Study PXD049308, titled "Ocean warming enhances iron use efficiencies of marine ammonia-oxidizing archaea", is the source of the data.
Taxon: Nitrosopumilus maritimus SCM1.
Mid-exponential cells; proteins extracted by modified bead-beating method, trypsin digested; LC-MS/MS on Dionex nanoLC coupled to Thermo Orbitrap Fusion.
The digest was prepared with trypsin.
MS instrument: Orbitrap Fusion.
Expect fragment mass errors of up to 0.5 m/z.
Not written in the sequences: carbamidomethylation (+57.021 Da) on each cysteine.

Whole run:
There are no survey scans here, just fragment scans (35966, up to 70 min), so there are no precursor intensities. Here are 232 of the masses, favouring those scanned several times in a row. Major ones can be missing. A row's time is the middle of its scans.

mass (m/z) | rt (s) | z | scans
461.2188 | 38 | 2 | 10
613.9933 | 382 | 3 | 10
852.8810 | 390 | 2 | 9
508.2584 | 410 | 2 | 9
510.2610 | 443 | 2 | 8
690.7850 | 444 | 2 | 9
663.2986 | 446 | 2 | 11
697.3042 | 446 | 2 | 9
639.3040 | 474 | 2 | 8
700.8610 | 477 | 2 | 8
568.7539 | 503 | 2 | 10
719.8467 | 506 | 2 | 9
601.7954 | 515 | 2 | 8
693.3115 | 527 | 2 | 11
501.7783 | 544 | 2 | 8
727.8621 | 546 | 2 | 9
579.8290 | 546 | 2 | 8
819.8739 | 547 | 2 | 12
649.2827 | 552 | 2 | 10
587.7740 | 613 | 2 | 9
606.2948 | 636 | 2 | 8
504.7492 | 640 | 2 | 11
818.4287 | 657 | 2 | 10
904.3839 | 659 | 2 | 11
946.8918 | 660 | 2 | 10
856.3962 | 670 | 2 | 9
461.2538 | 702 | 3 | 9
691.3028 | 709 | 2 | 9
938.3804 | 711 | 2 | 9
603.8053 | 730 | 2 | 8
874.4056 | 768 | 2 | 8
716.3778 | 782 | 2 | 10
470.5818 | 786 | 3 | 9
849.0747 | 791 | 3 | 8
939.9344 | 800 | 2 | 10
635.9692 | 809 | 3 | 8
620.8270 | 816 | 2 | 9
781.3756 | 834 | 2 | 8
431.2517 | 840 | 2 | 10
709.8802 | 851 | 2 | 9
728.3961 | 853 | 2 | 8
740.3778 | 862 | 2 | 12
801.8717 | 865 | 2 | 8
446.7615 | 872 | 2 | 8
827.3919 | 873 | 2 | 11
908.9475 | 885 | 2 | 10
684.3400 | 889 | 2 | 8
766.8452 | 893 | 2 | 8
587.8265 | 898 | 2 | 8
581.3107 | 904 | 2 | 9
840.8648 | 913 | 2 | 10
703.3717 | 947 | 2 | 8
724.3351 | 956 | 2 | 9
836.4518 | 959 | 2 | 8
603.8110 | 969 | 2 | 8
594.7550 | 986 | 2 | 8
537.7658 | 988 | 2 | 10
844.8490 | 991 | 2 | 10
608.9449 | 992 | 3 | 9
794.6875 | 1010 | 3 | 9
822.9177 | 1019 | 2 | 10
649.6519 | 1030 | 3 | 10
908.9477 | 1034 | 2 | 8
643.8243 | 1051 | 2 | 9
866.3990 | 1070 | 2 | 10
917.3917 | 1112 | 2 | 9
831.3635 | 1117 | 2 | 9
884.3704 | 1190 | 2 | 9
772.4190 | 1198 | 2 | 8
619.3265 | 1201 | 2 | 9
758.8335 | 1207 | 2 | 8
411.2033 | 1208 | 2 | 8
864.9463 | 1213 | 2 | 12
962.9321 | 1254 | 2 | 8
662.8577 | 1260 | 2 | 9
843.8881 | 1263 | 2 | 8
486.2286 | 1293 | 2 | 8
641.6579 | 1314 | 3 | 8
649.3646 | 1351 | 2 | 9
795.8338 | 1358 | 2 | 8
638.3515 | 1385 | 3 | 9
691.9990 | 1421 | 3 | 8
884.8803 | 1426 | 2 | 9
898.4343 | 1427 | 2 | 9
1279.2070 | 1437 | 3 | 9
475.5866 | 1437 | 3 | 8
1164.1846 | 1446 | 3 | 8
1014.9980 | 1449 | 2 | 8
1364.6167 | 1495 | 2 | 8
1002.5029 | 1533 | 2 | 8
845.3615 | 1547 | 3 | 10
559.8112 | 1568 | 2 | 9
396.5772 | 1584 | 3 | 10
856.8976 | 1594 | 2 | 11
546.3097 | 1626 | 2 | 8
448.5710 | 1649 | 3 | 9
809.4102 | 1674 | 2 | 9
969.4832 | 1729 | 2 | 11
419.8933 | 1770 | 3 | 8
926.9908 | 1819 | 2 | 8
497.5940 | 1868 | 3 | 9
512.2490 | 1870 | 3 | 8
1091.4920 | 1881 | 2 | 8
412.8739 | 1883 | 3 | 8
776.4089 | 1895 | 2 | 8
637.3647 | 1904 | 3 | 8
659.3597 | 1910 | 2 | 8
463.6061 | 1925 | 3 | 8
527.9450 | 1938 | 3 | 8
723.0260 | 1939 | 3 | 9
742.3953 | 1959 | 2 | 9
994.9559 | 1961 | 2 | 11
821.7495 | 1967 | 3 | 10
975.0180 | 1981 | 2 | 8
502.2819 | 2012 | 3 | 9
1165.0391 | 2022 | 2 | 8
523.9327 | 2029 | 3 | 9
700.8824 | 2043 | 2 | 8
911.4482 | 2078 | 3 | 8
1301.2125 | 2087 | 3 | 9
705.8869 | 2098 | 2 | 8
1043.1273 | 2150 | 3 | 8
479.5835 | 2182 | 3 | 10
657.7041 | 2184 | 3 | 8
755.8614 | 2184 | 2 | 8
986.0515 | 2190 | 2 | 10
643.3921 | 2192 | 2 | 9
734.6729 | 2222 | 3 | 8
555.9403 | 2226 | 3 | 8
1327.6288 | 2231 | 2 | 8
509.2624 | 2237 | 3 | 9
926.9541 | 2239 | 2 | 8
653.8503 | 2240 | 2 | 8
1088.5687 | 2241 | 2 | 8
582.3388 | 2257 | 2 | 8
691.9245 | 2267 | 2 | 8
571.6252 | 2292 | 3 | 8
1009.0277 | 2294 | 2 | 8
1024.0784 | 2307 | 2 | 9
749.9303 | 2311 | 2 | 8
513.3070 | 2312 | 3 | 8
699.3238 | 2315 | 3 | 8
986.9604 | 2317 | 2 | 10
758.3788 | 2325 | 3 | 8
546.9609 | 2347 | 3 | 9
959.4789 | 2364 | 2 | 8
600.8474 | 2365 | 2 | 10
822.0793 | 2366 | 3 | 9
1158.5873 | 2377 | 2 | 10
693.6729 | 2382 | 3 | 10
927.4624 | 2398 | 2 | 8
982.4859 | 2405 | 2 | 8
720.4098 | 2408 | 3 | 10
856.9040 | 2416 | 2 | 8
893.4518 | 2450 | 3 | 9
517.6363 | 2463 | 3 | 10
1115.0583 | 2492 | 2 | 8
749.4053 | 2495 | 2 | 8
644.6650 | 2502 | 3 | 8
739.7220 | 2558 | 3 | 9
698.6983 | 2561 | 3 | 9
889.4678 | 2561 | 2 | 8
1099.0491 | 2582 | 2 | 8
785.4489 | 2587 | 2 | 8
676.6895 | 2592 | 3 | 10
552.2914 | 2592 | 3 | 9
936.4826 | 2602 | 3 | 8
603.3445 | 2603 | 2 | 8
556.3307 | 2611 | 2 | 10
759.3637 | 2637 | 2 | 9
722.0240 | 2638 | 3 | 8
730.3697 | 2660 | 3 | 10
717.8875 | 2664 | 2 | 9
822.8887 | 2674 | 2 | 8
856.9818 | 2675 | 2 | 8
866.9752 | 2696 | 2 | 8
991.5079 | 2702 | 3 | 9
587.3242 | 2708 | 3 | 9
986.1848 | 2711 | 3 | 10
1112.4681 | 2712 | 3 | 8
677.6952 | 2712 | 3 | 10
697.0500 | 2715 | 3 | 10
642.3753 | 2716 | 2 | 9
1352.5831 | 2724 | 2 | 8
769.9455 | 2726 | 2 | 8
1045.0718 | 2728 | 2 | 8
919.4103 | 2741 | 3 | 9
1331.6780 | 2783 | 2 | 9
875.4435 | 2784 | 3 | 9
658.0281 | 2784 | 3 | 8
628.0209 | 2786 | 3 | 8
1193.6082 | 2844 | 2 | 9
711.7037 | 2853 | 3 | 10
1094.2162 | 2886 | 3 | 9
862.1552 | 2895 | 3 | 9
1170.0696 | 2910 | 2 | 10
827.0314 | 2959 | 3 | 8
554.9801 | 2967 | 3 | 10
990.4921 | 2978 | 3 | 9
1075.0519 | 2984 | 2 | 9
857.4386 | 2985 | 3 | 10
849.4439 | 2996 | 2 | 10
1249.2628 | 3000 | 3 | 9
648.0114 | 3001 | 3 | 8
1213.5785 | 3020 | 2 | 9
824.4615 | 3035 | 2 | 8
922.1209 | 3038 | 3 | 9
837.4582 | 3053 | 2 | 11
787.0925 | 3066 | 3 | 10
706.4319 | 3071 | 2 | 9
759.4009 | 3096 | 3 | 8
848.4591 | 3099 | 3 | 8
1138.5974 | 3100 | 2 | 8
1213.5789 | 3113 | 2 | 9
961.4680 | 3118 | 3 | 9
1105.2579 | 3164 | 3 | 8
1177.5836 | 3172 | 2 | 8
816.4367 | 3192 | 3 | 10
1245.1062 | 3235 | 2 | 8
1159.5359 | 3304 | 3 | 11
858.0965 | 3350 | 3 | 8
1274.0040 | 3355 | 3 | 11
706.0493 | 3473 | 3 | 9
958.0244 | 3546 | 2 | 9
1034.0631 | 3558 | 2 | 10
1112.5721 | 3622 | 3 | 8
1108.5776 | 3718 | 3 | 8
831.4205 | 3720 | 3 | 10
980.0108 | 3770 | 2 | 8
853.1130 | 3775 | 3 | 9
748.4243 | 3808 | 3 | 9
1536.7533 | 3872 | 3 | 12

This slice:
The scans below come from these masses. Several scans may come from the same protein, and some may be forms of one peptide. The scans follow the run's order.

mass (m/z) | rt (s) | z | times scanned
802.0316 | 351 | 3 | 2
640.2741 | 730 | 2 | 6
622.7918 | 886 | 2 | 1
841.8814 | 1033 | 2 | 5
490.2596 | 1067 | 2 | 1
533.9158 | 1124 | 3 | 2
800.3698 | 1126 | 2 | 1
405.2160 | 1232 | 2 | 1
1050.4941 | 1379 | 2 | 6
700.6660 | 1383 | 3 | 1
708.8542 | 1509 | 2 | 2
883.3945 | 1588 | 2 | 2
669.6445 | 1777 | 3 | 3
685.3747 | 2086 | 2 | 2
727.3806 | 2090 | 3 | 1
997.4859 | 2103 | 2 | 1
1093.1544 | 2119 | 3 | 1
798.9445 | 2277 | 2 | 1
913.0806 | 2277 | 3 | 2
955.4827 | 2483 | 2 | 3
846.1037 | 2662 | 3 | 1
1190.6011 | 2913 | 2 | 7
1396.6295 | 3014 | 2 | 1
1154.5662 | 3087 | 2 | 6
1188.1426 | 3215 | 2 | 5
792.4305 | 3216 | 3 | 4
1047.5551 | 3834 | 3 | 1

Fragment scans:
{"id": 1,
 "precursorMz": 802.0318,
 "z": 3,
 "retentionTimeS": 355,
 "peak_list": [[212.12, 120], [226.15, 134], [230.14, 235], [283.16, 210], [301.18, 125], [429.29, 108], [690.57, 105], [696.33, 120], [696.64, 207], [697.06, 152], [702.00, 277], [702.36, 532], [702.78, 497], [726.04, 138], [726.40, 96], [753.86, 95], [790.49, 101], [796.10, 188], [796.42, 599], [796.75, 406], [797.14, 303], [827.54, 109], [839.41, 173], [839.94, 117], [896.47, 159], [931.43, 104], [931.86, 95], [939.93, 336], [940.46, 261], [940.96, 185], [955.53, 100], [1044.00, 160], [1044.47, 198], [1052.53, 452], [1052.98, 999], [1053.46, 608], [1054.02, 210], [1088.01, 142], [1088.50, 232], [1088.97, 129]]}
Best match: QTAPQSNGNGCSSCGAELRPNAK
ID confidence: 90%
Assigned peaks: b2-H2O = 212.12, b2 = 230.14, b3-H2O = 283.16, b3 = 301.18, y4 = 429.29, y20^3+ = 702.36, y14^2+ or b15^2+ = 753.86, prec-H2O^3+ = 796.42, y7 = 827.54, y16^2+ = 839.41, y17^2+ = 896.47, y18^2+ = 939.93, y9 or b10 = 955.53, y20^2+ = 1052.53, y21^2+ = 1088.01

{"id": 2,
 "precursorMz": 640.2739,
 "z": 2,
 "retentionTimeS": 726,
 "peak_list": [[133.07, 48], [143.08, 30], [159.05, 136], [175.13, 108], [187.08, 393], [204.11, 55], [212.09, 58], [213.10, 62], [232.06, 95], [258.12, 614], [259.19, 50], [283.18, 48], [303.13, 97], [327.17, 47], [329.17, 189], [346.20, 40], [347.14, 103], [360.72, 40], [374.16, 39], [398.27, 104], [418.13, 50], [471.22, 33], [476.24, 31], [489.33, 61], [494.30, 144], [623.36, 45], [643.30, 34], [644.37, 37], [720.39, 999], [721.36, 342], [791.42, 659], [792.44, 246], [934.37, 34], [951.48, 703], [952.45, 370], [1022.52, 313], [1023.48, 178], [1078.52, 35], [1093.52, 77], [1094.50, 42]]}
Best match: DAAACAPEFGDR
ID confidence: 99%
Assigned peaks: a2 = 159.05, y1 = 175.13, b2 = 187.08, b3 = 258.12, b4 = 329.17, y3 = 347.14, y6^2+ = 360.72, b5-H2O = 471.22, b5 = 489.33, y4 = 494.30, y5 = 623.36, y6 = 720.39, y6 isotope = 721.36, y7 = 791.42, y7 isotope = 792.44, y8-NH3 = 934.37, y8 = 951.48, y8 isotope = 952.45, y9 = 1022.52, y9 isotope = 1023.48, y10 = 1093.52, y10 isotope = 1094.50

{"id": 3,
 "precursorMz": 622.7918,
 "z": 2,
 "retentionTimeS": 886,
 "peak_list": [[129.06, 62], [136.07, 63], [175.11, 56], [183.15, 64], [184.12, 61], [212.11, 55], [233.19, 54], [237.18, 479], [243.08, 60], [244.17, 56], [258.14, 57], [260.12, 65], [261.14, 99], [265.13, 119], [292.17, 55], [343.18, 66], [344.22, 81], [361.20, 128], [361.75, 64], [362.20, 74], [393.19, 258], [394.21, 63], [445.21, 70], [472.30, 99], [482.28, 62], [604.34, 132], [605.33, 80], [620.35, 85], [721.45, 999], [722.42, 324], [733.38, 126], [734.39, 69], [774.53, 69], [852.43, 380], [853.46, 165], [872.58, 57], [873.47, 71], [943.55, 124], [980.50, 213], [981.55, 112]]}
Best match: TYQMPYTNAR
ID confidence: 90%
Assigned peaks: immonium Y = 136.07, y1 = 175.11, a2 = 237.18, b2 = 265.13, y3-NH3 = 343.18, y6^2+ = 361.20, b3 = 393.19, b3 isotope = 394.21, b5-NH3 = 604.34, y6 = 721.45, y6 isotope = 722.42, y7 = 852.43, y7 isotope = 853.46, y8 = 980.50, y8 isotope = 981.55

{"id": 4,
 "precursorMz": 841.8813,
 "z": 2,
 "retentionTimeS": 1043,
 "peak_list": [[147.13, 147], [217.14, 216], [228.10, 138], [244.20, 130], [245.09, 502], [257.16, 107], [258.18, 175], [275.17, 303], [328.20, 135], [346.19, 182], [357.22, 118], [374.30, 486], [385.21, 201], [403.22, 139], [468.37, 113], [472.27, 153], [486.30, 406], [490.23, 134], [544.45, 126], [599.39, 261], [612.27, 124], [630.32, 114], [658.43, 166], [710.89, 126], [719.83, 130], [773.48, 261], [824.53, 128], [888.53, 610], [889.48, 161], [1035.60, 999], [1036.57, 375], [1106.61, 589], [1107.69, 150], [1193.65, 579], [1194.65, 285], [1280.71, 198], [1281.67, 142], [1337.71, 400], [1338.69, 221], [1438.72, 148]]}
Best match: DETGSSAFDDNGIVQK
ID confidence: 99%
Assigned peaks: y1 = 147.13, a2 = 217.14, b2-NH3 = 228.10, b2 = 245.09, y2-H2O = 257.16, y2-NH3 = 258.18, y2 = 275.17, b3-H2O = 328.20, b3 = 346.19, y3-NH3 = 357.22, y3 = 374.30, b4-H2O = 385.21, b4 = 403.22, b5-H2O = 472.27, b5 = 490.23, y5 = 544.45, b7-H2O = 630.32, y6 = 658.43, y14-H2O^2+ = 710.89, y14^2+ = 719.83, y7 = 773.48, y8 = 888.53, y8 isotope = 889.48, y9 = 1035.60, y9 isotope = 1036.57, y10 = 1106.61, y10 isotope = 1107.69, y11 = 1193.65, y11 isotope = 1194.65, y12 = 1280.71, y12 isotope = 1281.67, y13 = 1337.71, y13 isotope = 1338.69, y14 = 1438.72

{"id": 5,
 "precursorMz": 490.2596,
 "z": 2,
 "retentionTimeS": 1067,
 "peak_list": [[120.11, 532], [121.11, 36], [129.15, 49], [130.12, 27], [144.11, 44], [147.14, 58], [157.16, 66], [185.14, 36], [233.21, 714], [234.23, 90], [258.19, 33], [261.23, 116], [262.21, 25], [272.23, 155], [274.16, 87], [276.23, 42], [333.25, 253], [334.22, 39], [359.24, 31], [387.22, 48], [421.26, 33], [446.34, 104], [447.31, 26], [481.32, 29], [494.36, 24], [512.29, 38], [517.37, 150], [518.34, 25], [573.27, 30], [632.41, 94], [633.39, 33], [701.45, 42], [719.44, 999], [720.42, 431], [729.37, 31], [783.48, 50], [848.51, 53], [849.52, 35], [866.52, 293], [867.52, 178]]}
Best match: LFSDAIGEK
ID confidence: 99%
Assigned peaks: immonium F = 120.11, y1-H2O = 129.15, y1 = 147.14, a2 = 233.21, y2-H2O = 258.19, b2 = 261.23, y2 = 276.23, y3 = 333.25, y4 = 446.34, y4 isotope = 447.31, prec-H2O^2+ = 481.32, y5 = 517.37, y5 isotope = 518.34, y6 = 632.41, y6 isotope = 633.39, y7-H2O = 701.45, y7 = 719.44, y7 isotope = 720.42, y8-H2O = 848.51, y8 = 866.52, y8 isotope = 867.52

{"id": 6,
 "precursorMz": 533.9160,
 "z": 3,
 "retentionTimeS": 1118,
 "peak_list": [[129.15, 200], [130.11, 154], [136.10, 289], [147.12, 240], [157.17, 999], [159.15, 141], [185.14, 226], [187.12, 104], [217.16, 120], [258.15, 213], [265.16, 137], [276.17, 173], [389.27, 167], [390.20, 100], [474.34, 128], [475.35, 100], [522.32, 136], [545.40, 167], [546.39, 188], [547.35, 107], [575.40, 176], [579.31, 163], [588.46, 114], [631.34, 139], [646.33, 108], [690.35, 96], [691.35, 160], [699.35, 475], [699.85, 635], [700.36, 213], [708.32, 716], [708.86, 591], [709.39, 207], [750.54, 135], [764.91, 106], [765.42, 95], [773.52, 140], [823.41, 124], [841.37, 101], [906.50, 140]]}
Best match: AIEENHDTDWLEK
ID confidence: 99%
Assigned peaks: y1-H2O = 129.15, y1 = 147.12, a2 = 157.17, immonium W = 159.15, b2 = 185.14, y2-H2O = 258.15, y2 = 276.17, y3 = 389.27, y8^2+ = 522.32, y4 = 575.40, y9^2+ = 579.31, y5 = 690.35, y11-H2O^2+ = 699.35, y11^2+ = 708.32, y12^2+ = 764.91, y7 = 906.50

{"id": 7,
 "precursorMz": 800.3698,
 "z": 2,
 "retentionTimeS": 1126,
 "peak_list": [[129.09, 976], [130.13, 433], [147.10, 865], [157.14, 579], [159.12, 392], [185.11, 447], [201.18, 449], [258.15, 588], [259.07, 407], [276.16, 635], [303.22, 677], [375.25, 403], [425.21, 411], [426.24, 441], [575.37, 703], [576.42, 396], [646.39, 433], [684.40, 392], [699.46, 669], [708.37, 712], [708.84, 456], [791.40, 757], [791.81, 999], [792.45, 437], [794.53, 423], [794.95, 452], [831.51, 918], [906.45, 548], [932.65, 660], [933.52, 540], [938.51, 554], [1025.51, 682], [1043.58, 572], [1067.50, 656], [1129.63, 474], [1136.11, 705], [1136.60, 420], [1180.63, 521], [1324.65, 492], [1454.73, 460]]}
Same neutral mass as scan 6, at another charge and at about the same time. Recurring here: scan 6's b2, y1, y2, y4, y7 and y11^2+.
Best match: AIEENHDTDWLEK
ID confidence: 99%
Assigned peaks: y1-H2O = 129.09, y1 = 147.10, a2 = 157.14, immonium W = 159.12, b2 = 185.11, y2 = 276.16, b4-H2O = 425.21, y4 = 575.37, y11^2+ = 708.37, y7 = 906.45, b9 = 1025.51, y8 = 1043.58, b11 = 1324.65

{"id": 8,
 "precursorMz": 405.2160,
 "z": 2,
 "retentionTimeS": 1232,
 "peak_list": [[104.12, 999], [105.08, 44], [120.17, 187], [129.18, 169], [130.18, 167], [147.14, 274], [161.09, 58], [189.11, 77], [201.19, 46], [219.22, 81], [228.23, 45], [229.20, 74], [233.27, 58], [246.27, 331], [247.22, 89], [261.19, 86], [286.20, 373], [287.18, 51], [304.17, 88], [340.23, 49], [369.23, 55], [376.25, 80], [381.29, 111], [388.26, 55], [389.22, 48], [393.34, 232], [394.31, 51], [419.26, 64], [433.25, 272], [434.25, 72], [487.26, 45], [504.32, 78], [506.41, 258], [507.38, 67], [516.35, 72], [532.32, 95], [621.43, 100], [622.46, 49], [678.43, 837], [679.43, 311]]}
Best match: MGDIFVK
ID confidence: 99%
Assigned peaks: immonium F = 120.17, y1-H2O = 129.18, y1 = 147.14, a2 = 161.09, b2 = 189.11, y2-H2O = 228.23, y2-NH3 = 229.20, y2 = 246.27, b3-H2O = 286.20, b3 = 304.17, y3-NH3 = 376.25, y3 = 393.34, y3 isotope = 394.31, y4 = 506.41, y4 isotope = 507.38, y5 = 621.43, y5 isotope = 622.46, y6 = 678.43, y6 isotope = 679.43

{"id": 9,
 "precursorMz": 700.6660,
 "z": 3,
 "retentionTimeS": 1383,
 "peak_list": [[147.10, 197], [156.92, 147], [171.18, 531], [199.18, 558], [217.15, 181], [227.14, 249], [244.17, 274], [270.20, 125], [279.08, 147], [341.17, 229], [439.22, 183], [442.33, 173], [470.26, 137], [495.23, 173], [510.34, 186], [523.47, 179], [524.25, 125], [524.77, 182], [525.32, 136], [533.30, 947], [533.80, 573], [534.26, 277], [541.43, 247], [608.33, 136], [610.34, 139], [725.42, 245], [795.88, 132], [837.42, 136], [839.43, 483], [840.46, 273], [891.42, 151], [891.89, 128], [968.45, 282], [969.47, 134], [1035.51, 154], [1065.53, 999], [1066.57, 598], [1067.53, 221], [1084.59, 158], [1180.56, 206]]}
Best match: VVATGLSEYDPENSQAYEK
ID confidence: 99%
Assigned peaks: y1 = 147.10, a2 = 171.18, b2 = 199.18, b3 = 270.20, y3 = 439.22, y4 = 510.34, y9^2+ = 533.30, b6 = 541.43, b7-H2O = 610.34, y6 = 725.42, b15^2+ = 795.88, y7 = 839.43, y7 isotope = 840.46, y8 = 968.45, y8 isotope = 969.47, b10 = 1035.51, y9 = 1065.53, y9 isotope = 1066.57, y10 = 1180.56

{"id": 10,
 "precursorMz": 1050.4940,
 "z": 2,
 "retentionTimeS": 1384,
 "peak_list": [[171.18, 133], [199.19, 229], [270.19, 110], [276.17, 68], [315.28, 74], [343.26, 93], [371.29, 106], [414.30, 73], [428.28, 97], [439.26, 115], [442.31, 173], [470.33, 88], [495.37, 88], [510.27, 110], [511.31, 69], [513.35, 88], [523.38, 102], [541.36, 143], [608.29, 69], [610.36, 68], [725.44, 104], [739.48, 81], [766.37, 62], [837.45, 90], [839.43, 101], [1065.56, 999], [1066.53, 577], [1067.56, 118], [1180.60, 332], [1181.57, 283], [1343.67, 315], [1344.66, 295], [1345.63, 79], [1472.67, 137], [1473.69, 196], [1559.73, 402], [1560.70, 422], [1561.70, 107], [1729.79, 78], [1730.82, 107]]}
Same neutral mass as scan 9, at another charge and at about the same time. Recurring here: scan 9's b3, b6, y3, y4, y6, y7, y9 and y10.
Best match: VVATGLSEYDPENSQAYEK
ID confidence: 99%
Assigned peaks: a2 = 171.18, b2 = 199.19, b3 = 270.19, y2 = 276.17, a4 = 343.26, b4 = 371.29, b5 = 428.28, y3 = 439.26, y4 = 510.27, a6 = 513.35, b6-H2O = 523.38, b6 = 541.36, b7-H2O = 610.36, y6 = 725.44, b8-H2O = 739.48, y7 = 839.43, y9 = 1065.56, y9 isotope = 1066.53, y10 = 1180.60, y10 isotope = 1181.57, y11 = 1343.67, y11 isotope = 1344.66, y12 = 1472.67, y13 = 1559.73, y13 isotope = 1560.70, y15 = 1729.79

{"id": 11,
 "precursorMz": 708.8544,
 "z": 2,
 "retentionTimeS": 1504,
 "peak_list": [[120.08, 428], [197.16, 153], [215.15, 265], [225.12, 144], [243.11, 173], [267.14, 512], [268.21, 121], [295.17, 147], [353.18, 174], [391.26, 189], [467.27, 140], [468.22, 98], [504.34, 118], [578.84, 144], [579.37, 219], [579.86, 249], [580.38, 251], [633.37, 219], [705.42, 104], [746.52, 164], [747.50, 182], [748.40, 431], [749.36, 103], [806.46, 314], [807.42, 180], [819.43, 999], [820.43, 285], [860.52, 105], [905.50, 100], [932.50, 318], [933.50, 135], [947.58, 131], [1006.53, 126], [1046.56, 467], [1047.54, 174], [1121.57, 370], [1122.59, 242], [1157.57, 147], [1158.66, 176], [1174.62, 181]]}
Best match: EIQNLADEISER
ID confidence: 99%
Assigned peaks: a2 = 215.15, b2-H2O = 225.12, b2 = 243.11, b3-H2O = 353.18, y3 = 391.26, b4-H2O = 467.27, y4 = 504.34, y10-H2O^2+ = 578.84, b5-H2O = 580.38, y5 = 633.37, y6 = 748.40, y6 isotope = 749.36, y7 = 819.43, y7 isotope = 820.43, y8 = 932.50, y8 isotope = 933.50, y9 = 1046.56, y9 isotope = 1047.54, y10-NH3 = 1157.57, y10 = 1174.62

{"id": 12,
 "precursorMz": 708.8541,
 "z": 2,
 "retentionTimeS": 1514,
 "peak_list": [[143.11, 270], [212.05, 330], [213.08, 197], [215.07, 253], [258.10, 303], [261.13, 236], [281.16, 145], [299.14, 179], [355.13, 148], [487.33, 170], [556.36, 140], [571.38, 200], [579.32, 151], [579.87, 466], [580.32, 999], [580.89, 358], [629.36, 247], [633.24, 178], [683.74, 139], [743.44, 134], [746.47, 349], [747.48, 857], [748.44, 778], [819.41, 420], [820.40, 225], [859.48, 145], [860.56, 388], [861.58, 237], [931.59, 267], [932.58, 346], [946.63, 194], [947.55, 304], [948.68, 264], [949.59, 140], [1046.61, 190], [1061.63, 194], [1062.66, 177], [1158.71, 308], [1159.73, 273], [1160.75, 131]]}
The same precursor as scan 11 and at about the same time. Recurring here: that scan's y5, y6, y7, y8 and y9.
Best match: EIQNLADEISER
ID confidence: 90%
Assigned peaks: a2 = 215.07, y4-NH3 = 487.33, b5-H2O = 580.32, y5 = 633.24, y6 = 748.44, y7 = 819.41, y7 isotope = 820.40, y8 = 932.58, y9 = 1046.61

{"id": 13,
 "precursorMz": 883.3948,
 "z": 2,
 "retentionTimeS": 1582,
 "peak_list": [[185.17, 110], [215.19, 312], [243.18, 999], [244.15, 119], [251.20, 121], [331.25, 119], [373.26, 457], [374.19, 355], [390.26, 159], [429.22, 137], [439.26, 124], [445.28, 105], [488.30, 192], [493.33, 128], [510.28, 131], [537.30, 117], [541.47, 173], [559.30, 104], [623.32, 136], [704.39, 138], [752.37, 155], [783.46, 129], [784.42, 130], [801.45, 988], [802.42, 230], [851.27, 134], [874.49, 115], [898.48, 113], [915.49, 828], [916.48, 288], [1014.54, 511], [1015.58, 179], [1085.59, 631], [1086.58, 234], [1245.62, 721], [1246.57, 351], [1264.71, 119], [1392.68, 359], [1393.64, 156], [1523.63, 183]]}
Best match: IEMFCAVNPSEDPEK
ID confidence: 99%
Assigned peaks: a2 = 215.19, b2 = 243.18, y3 = 373.26, y4 = 488.30, a4 = 493.33, y11^2+ = 623.32, y6 = 704.39, b6 = 752.37, y7-H2O = 783.46, y7-NH3 = 784.42, y7 = 801.45, y7 isotope = 802.42, prec-H2O^2+ = 874.49, y8-NH3 = 898.48, y8 = 915.49, y8 isotope = 916.48, y9 = 1014.54, y9 isotope = 1015.58, y10 = 1085.59, y10 isotope = 1086.58, y11 = 1245.62, y11 isotope = 1246.57, y12 = 1392.68, b12 = 1393.64, y13 = 1523.63

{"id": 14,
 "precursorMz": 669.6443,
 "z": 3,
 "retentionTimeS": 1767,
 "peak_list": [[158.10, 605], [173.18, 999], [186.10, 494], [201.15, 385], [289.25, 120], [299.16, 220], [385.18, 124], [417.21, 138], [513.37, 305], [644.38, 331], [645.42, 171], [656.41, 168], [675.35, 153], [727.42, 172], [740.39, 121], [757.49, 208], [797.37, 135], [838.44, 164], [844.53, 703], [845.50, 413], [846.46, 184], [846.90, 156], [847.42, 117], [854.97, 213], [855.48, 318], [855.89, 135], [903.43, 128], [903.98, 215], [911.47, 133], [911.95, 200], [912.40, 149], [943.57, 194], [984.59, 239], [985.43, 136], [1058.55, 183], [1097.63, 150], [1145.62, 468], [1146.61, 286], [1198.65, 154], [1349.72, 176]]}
Best match: NALDDEGFSDVSIMSHAAK
ID confidence: 99%
Assigned peaks: a2 = 158.10, b2 = 186.10, y2-NH3 = 201.15, y3 = 289.25, b3 = 299.16, y5 = 513.37, y6 = 644.38, y6 isotope = 645.42, y13^2+ = 675.35, y7 = 757.49, y15^2+ = 797.37, y8 = 844.53, y8 isotope = 845.50, y16^2+ = 854.97, y17^2+ = 911.47, y9 = 943.57, y10 = 1058.55, y11 = 1145.62, y11 isotope = 1146.61, y13 = 1349.72

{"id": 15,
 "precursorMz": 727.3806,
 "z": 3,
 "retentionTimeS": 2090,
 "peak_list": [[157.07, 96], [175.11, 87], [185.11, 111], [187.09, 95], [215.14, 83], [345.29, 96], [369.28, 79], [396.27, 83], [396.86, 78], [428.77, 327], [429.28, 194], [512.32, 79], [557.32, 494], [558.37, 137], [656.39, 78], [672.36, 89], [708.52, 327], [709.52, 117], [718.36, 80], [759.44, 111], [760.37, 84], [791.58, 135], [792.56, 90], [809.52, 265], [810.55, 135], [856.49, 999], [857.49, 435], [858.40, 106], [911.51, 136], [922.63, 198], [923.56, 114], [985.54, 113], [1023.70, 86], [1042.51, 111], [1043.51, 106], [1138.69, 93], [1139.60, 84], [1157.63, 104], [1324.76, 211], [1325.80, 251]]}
Best match: RPDILLTLTDGEPSDPDAVR
ID confidence: 99%
Assigned peaks: y1 = 175.11, b3^2+ = 185.11, y3 = 345.29, b3 = 369.28, y8^2+ = 428.77, b9^2+ = 512.32, y5 = 557.32, y5 isotope = 558.37, y6 = 672.36, b6 = 708.52, b6 isotope = 709.52, y7 = 759.44, b7-H2O = 791.58, b7 = 809.52, b7 isotope = 810.55, y8 = 856.49, y8 isotope = 857.49, b8 = 922.63, b8 isotope = 923.56, y9 = 985.54, b9 = 1023.70, y10 = 1042.51, b10 = 1138.69, b10 isotope = 1139.60, y11 = 1157.63, b12 = 1324.76

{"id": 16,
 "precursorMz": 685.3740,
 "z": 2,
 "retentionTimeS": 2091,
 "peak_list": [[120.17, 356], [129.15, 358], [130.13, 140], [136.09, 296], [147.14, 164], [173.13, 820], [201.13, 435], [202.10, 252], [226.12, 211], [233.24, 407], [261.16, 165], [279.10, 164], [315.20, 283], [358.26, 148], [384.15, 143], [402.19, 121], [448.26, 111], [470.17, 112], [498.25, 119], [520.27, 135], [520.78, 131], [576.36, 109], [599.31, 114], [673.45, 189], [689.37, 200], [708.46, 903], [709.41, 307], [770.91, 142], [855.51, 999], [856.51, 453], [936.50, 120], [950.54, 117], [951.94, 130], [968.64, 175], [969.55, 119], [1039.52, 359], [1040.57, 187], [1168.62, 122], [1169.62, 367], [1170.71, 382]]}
Best match: SISNIFPYSTIK
ID confidence: 99%
Assigned peaks: immonium F = 120.17, y1-H2O = 129.15, immonium Y = 136.09, y1 = 147.14, a2 = 173.13, b2 = 201.13, b4-H2O = 384.15, b4 = 402.19, y4 = 448.26, b5-NH3 = 498.25, y10-H2O^2+ = 576.36, y6 = 708.46, y6 isotope = 709.41, y7 = 855.51, y7 isotope = 856.51, y8-H2O = 950.54, y8 = 968.64, y8 isotope = 969.55, y10 = 1169.62

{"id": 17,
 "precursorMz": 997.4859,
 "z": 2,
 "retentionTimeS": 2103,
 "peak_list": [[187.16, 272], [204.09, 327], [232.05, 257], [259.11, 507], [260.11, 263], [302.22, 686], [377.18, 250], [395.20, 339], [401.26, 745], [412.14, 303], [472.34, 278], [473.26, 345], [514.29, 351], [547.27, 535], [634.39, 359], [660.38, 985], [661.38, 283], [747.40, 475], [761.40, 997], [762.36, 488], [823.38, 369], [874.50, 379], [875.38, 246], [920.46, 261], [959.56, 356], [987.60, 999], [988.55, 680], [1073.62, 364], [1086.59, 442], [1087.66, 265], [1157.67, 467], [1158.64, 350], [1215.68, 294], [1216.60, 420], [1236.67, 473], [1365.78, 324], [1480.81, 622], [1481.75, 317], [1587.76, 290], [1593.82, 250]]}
Best match: GEDVIDEYNVLLDEDKK
ID confidence: 99%
Assigned peaks: b2 = 187.16, b3 = 302.22, b4 = 401.26, b5 = 514.29, y5 = 634.39, y6 = 747.40, y8 = 959.56, y9 = 1073.62, y10 = 1236.67, y11 = 1365.78, y12 = 1480.81, y12 isotope = 1481.75, b14-NH3 = 1587.76, y13 = 1593.82

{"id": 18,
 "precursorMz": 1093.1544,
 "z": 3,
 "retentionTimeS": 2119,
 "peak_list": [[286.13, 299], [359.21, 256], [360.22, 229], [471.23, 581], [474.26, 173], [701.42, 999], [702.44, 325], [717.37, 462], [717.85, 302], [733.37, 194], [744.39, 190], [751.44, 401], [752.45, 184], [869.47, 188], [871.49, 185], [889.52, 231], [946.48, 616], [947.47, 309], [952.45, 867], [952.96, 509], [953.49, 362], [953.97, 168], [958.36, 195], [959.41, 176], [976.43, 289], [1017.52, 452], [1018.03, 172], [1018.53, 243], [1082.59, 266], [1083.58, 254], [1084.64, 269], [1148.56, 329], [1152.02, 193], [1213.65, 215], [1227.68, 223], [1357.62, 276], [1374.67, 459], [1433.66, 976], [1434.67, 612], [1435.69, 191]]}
Best match: SIGSGSGNTQSPGLMPGMGQPGMMAGGMPGGMPSR
ID confidence: 90%
Assigned peaks: y3 = 359.21, b6-H2O = 471.23, y7 = 701.42, y7 isotope = 702.44, y15^2+ = 717.37, a9 = 733.37, b9-NH3 = 744.39, b10-H2O or y9-H2O = 871.49, y9 or b10 = 889.52, y10 = 946.48, y10 isotope = 947.47, y20^2+ = 952.45, b11 = 976.43, y11 = 1017.52, y21^2+ = 1018.03, y12 = 1148.56, b15 = 1374.67, y15 = 1433.66, y15 isotope = 1434.67

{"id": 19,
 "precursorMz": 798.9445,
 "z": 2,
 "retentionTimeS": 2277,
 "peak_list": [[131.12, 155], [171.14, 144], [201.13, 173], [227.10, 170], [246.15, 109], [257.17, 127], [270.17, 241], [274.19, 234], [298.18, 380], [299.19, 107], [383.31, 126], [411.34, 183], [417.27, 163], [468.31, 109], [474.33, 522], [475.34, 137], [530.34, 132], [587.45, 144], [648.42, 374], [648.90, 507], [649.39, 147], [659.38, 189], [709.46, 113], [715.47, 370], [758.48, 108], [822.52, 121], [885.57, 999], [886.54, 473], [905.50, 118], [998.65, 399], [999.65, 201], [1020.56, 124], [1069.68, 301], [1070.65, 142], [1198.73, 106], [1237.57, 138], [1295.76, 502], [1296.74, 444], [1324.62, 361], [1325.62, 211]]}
Best match: GLMPEAIGIQIPTTR
ID confidence: 99%
Assigned peaks: b2 = 171.14, a3 = 274.19, y4 = 474.33, y4 isotope = 475.34, y5 = 587.45, y12^2+ = 648.42, y6 = 715.47, y8 = 885.57, y8 isotope = 886.54, y9 = 998.65, y9 isotope = 999.65, y10 = 1069.68, y10 isotope = 1070.65, y11 = 1198.73, y12 = 1295.76, y12 isotope = 1296.74

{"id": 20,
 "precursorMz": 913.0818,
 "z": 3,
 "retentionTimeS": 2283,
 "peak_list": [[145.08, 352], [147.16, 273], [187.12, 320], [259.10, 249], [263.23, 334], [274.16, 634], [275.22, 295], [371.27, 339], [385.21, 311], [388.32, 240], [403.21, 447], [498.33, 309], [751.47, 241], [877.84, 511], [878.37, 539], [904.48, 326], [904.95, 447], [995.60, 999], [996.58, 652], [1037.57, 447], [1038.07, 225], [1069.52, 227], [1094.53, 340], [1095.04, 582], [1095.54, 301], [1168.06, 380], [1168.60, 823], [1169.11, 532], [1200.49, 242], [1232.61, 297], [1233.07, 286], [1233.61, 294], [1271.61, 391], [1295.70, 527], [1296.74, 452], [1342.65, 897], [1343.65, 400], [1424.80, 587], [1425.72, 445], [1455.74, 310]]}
Best match: SGEEFDEENYIEGNEPFFTDIKK
ID confidence: 99%
Assigned peaks: b2 = 145.08, y1 = 147.16, b3 = 274.16, y2 = 275.22, y3-NH3 = 371.27, b4-H2O = 385.21, y3 = 388.32, b4 = 403.21, y8^2+ = 498.33, y6 = 751.47, y8 = 995.60, y8 isotope = 996.58, y18^2+ = 1094.53, y19^2+ = 1168.06, b10 = 1200.49, y20^2+ = 1232.61, y11 = 1295.70, y11 isotope = 1296.74, y12 = 1424.80, y12 isotope = 1425.72

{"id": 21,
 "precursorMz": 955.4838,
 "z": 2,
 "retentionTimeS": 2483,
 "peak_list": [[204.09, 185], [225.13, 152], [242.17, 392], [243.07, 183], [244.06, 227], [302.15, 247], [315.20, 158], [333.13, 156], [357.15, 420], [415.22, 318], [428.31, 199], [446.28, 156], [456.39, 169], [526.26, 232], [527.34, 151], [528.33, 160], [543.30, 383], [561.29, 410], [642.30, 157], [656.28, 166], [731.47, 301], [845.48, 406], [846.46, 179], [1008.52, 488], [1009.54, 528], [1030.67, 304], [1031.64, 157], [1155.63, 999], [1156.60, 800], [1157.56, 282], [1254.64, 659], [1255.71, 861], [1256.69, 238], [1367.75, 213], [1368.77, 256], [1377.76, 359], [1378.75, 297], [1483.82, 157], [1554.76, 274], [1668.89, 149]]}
Best match: LQDADIVFYNGLDLEGK
ID confidence: 99%
Assigned peaks: y2 = 204.09, b2-NH3 = 225.13, b2 = 242.17, y3-H2O = 315.20, y3 = 333.13, b3 = 357.15, b4 or y4-H2O = 428.31, y4 = 446.28, b5-NH3 = 526.26, b5 = 543.30, y5 = 561.29, b6 = 656.28, y7 = 731.47, y8 = 845.48, y8 isotope = 846.46, y9 = 1008.52, y10 = 1155.63, y10 isotope = 1156.60, y11 = 1254.64, y12 = 1367.75, y15 = 1668.89

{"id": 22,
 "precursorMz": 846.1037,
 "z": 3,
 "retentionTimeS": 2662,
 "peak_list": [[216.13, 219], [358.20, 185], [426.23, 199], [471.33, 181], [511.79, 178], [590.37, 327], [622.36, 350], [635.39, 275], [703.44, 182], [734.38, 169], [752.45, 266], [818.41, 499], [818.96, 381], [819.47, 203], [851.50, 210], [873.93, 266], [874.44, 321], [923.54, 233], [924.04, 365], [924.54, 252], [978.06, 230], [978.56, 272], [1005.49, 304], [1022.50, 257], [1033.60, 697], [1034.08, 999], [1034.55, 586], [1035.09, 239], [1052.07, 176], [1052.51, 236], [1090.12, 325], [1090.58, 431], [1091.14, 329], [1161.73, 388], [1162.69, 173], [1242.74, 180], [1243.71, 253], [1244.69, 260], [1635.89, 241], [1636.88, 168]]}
Best match: AASQLGYVNENEVTDEILSSIKR
ID confidence: 90%
Assigned peaks: b4 = 358.20, b5 = 471.33, y5 = 590.37, y6 = 703.44, y13^2+ = 752.45, y15^2+ = 874.44, y16^2+ = 923.54, y17^2+ = 1005.49, b10 or y18^2+ = 1033.60, b20-H2O^2+ = 1052.07, y19^2+ = 1090.12, y10 = 1161.73, y10 isotope = 1162.69, y11-H2O = 1242.74, y11-NH3 = 1243.71

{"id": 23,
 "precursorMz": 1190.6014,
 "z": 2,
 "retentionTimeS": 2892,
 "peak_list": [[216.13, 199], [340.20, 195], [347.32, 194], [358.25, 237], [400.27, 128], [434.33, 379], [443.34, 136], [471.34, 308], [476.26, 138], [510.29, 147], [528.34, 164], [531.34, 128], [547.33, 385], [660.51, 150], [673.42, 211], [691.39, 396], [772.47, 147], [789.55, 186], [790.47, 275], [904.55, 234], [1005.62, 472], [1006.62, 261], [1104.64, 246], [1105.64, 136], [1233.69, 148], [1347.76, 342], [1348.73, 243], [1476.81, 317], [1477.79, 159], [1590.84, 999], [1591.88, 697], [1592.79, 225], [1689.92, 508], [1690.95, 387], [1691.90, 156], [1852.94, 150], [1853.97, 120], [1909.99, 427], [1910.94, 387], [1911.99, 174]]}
Relative to scan 22, the neutral mass is about 156.10 Da lighter. Shared peaks include that scan's b4 and b5. Moved by the same mass: that scan's y5 to 434.33 (y4 here), y6 to 547.33 (y5 here), y10 to 1005.62 (y9 here).
Best match: AASQLGYVNENEVTDEILSSIK
ID confidence: 99%
Assigned peaks: b4-H2O = 340.20, y3 = 347.32, b4 = 358.25, y4 = 434.33, a5 = 443.34, b5 = 471.34, b6-H2O = 510.29, b6 = 528.34, y5 = 547.33, y6 = 660.51, b7-H2O = 673.42, b7 = 691.39, b8-H2O or y7-NH3 = 772.47, y7 = 789.55, b8 = 790.47, b9 or y8 = 904.55, y9 = 1005.62, y9 isotope = 1006.62, y10 = 1104.64, y10 isotope = 1105.64, y11 = 1233.69, y12 = 1347.76, y12 isotope = 1348.73, y13 = 1476.81, y13 isotope = 1477.79, y14 = 1590.84, y15 = 1689.92, y15 isotope = 1690.95, y16 = 1852.94, y16 isotope = 1853.97, y17 = 1909.99, y17 isotope = 1910.94

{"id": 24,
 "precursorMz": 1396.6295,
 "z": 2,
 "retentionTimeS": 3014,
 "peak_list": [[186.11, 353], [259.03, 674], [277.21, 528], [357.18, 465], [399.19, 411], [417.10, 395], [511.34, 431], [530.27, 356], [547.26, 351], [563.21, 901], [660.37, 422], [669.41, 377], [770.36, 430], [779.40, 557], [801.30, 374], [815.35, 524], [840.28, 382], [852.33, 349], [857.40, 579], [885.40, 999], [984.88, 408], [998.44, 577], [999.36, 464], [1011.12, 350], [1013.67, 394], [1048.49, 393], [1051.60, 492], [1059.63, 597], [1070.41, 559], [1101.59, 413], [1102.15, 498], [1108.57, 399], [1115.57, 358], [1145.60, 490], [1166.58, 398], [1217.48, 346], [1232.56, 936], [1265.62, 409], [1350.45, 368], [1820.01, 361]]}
Best match: LQSLFDESQGYYESFLDTNNMYK
ID confidence: 90%
Assigned peaks: y5 = 669.41, y6 = 770.36, b7-H2O = 815.35, y7 = 885.40, y8 = 998.44, y8 isotope = 999.36, b9 = 1048.49, y9 = 1145.60, y10 = 1232.56

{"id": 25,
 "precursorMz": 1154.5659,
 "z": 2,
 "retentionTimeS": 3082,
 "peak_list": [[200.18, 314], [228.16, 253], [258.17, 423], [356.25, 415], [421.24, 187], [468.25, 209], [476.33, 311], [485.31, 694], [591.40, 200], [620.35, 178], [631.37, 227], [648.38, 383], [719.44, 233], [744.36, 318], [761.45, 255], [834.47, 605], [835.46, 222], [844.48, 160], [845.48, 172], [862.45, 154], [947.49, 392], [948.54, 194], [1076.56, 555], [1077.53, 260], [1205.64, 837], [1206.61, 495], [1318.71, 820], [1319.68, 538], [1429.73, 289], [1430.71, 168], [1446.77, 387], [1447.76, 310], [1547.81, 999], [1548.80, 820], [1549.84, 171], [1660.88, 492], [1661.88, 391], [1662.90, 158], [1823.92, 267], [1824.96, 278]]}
Best match: NLQEYLTQLEELDQDSLEK
ID confidence: 99%
Assigned peaks: a2 = 200.18, b2 = 228.16, y2-H2O = 258.17, b3 = 356.25, b4-NH3 = 468.25, y4 = 476.33, b4 = 485.31, y5 = 591.40, a5 = 620.35, b5-NH3 = 631.37, b5 = 648.38, y6 = 719.44, b6-NH3 = 744.36, b6 = 761.45, y7 = 834.47, y7 isotope = 835.46, b7-H2O = 844.48, b7-NH3 = 845.48, b7 = 862.45, y8 = 947.49, y8 isotope = 948.54, y9 = 1076.56, y9 isotope = 1077.53, y10 = 1205.64, y10 isotope = 1206.61, y11 = 1318.71, y11 isotope = 1319.68, y12-NH3 = 1429.73, y12-NH3 isotope = 1430.71, y12 = 1446.77, y12 isotope = 1447.76, y13 = 1547.81, y13 isotope = 1548.80, y14 = 1660.88, y14 isotope = 1661.88, y15 = 1823.92, y15 isotope = 1824.96

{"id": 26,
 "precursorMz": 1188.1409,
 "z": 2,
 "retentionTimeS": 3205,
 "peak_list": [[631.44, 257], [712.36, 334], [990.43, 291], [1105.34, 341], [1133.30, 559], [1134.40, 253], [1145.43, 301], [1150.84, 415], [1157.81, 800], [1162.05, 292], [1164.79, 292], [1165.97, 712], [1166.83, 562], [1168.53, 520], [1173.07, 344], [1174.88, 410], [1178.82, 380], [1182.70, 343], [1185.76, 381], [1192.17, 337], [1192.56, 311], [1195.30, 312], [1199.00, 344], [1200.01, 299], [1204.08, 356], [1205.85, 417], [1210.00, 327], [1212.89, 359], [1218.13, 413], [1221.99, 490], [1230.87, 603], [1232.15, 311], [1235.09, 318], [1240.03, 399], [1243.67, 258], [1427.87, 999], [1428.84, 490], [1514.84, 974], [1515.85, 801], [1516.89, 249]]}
Best match: AVFVETTISPATIEALTAAVQDK
ID confidence: 60%
Next best: something unlisted, 40%
Assigned peaks: y6 = 631.44, y14 = 1427.87, y14 isotope = 1428.84, y15 = 1514.84, y15 isotope = 1515.85

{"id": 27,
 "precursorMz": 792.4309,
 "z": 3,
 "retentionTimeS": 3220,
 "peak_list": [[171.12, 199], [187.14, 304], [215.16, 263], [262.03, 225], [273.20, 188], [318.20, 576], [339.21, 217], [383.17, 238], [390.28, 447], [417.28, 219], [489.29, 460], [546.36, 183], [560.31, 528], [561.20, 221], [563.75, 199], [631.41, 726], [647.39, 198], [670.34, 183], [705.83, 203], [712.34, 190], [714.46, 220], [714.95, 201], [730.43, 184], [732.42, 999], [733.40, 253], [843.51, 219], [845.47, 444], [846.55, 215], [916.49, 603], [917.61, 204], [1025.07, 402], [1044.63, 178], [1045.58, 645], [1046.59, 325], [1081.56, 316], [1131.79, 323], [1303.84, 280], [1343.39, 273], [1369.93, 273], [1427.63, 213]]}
Best match: AVFVETTISPATIEALTAAVQDK
ID confidence: 99%
Assigned peaks: b2 = 171.12, y2 = 262.03, b3 = 318.20, y3 = 390.28, b4 = 417.28, y4 = 489.29, b5 = 546.36, y5 = 560.31, y5 isotope = 561.20, y6 = 631.41, b6 = 647.39, y14^2+ = 714.46, b7-H2O or b14^2+ = 730.43, y7 = 732.42, y7 isotope = 733.40, b8-H2O = 843.51, y8 = 845.47, y8 isotope = 846.55, y9 = 916.49, y9 isotope = 917.61, y10 or b10 = 1045.58

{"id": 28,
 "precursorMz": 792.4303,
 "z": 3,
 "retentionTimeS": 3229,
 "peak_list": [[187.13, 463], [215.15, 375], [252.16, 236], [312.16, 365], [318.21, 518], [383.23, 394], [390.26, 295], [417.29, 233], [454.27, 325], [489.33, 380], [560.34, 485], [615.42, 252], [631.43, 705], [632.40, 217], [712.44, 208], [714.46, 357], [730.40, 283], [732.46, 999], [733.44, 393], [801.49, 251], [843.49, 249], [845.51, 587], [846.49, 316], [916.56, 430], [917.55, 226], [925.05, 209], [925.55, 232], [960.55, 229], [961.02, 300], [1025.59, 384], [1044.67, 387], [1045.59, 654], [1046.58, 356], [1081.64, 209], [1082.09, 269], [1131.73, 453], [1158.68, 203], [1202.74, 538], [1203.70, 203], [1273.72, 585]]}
Same precursor as scan 27 and at about the same time. The peaks in common include that scan's y3, y4, y5, y6, y7, y8, y9 and y14^2+.
Best match: AVFVETTISPATIEALTAAVQDK
ID confidence: 99%
Assigned peaks: b3 = 318.21, y3 = 390.26, b4 = 417.29, y4 = 489.33, y5 = 560.34, y6 = 631.43, y6 isotope = 632.40, y14^2+ = 714.46, b7-H2O or b14^2+ = 730.40, y7 = 732.46, y7 isotope = 733.44, b8-H2O = 843.49, y8 = 845.51, y8 isotope = 846.49, y9 = 916.56, y9 isotope = 917.55, y10 or b10 = 1045.59, y11 = 1158.68

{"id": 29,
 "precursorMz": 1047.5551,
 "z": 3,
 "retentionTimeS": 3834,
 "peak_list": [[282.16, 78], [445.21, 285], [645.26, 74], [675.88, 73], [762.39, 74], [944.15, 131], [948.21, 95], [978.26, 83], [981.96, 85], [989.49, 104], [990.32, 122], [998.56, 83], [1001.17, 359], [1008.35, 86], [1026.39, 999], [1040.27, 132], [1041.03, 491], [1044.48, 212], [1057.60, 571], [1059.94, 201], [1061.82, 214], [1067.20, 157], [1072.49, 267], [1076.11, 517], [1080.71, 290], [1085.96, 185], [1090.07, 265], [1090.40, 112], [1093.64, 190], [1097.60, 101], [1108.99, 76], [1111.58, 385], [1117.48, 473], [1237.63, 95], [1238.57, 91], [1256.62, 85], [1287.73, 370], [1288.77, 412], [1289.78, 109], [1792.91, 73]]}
Best match: LPLDDVTDEVGTISDLGIPAIMLFGIPSNK
ID confidence: 60%
Next best: something unlisted, 40%
Assigned peaks: y4 = 445.21, y7 = 762.39, y9-NH3 = 989.49, b9 = 998.56, y21^2+ = 1072.49, b10 = 1097.60, b12-H2O = 1237.63, b12-H2O isotope = 1238.57, y12 = 1287.73

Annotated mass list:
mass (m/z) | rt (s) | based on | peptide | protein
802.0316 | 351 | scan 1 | QTAPQSNGNGCSSCGAELRPNAK | Zinc-ribbon domain-containing protein (A9A2Y0)
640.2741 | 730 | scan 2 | DAAACAPEFGDR | Delta-aminolevulinic acid dehydratase (A9A1Z2)
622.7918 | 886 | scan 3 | TYQMPYTNAR | Delta-aminolevulinic acid dehydratase (A9A1Z2)
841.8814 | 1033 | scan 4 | DETGSSAFDDNGIVQK | Delta-aminolevulinic acid dehydratase (A9A1Z2)
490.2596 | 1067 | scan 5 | LFSDAIGEK | Periplasmic solute binding protein (A9A440)
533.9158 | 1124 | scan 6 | AIEENHDTDWLEK | von Willebrand factor type A (A9A4V8)
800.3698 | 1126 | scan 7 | AIEENHDTDWLEK | von Willebrand factor type A (A9A4V8)
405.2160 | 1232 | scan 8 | MGDIFVK | Periplasmic solute binding protein (A9A440)
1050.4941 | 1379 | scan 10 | VVATGLSEYDPENSQAYEK | Periplasmic solute binding protein (A9A440)
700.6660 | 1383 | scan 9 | VVATGLSEYDPENSQAYEK | Periplasmic solute binding protein (A9A440)
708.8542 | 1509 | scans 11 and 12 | EIQNLADEISER | Periplasmic solute binding protein (A9A440)
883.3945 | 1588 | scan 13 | IEMFCAVNPSEDPEK | UPF0201 protein Nmar_1779 (A9A3X5)
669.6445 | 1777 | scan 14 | NALDDEGFSDVSIMSHAAK | Delta-aminolevulinic acid dehydratase (A9A1Z2)
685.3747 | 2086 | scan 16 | SISNIFPYSTIK | UPF0201 protein Nmar_1779 (A9A3X5)
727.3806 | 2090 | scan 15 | RPDILLTLTDGEPSDPDAVR | von Willebrand factor type A (A9A4V8)
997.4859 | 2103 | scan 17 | GEDVIDEYNVLLDEDKK | von Willebrand factor type A (A9A4V8)
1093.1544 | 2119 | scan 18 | SIGSGSGNTQSPGLMPGMGQPGMMAGGMPGGMPSR | Zinc-ribbon domain-containing protein (A9A2Y0)
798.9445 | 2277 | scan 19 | GLMPEAIGIQIPTTR | von Willebrand factor type A (A9A4V8)
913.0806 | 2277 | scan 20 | SGEEFDEENYIEGNEPFFTDIKK | von Willebrand factor type A (A9A4V8)
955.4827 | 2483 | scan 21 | LQDADIVFYNGLDLEGK | Periplasmic solute binding protein (A9A440)
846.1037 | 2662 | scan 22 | AASQLGYVNENEVTDEILSSIKR | Delta-aminolevulinic acid dehydratase (A9A1Z2)
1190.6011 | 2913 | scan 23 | AASQLGYVNENEVTDEILSSIK | Delta-aminolevulinic acid dehydratase (A9A1Z2)
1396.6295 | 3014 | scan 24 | LQSLFDESQGYYESFLDTNNMYK | Zinc-ribbon domain-containing protein (A9A2Y0)
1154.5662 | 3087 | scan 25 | NLQEYLTQLEELDQDSLEK | Periplasmic solute binding protein (A9A440)
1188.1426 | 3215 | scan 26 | AVFVETTISPATIEALTAAVQDK (uncertain) | Periplasmic solute binding protein (A9A440), if the peptide is right
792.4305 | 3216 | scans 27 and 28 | AVFVETTISPATIEALTAAVQDK | Periplasmic solute binding protein (A9A440)
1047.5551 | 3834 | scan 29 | LPLDDVTDEVGTISDLGIPAIMLFGIPSNK (uncertain) | Delta-aminolevulinic acid dehydratase (A9A1Z2), if the peptide is right

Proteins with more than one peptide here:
- Scans 1, 18 and 24: 3 peptides of Zinc-ribbon domain-containing protein (Nmar_0212, A9A2Y0). These scans cover residues 16-38, 75-109 and 148-170 of its 179 residues.
- Scans 2, 3, 4, 14, 22 and 23: 6 peptides of Delta-aminolevulinic acid dehydratase (Nmar_0509, A9A1Z2). These scans cover residues 86-101, 178-196, 207-218, 220-229 and 283-305 of its 326 residues. Scan 29 may belong here too.
- Scans 5, 8, 9, 10, 11, 12, 21, 25, 27 and 28: 7 peptides of Periplasmic solute binding protein (Nmar_0328, A9A440). These scans cover residues 94-117, 163-200, 245-256, 260-282 and 292-300 of its 323 residues. Scan 26 may belong here too.
- Scans 6, 7, 15, 17, 19 and 20: 5 peptides of von Willebrand factor type A (Nmar_1516, A9A4V8). These scans cover residues 179-191, 252-268, 273-287, 321-343 and 442-461 of its 520 residues.
- Scans 13 and 16: 2 peptides of UPF0201 protein Nmar_1779 (Nmar_1779, A9A3X5). These scans cover residues 10-24 and 28-39 of its 134 residues.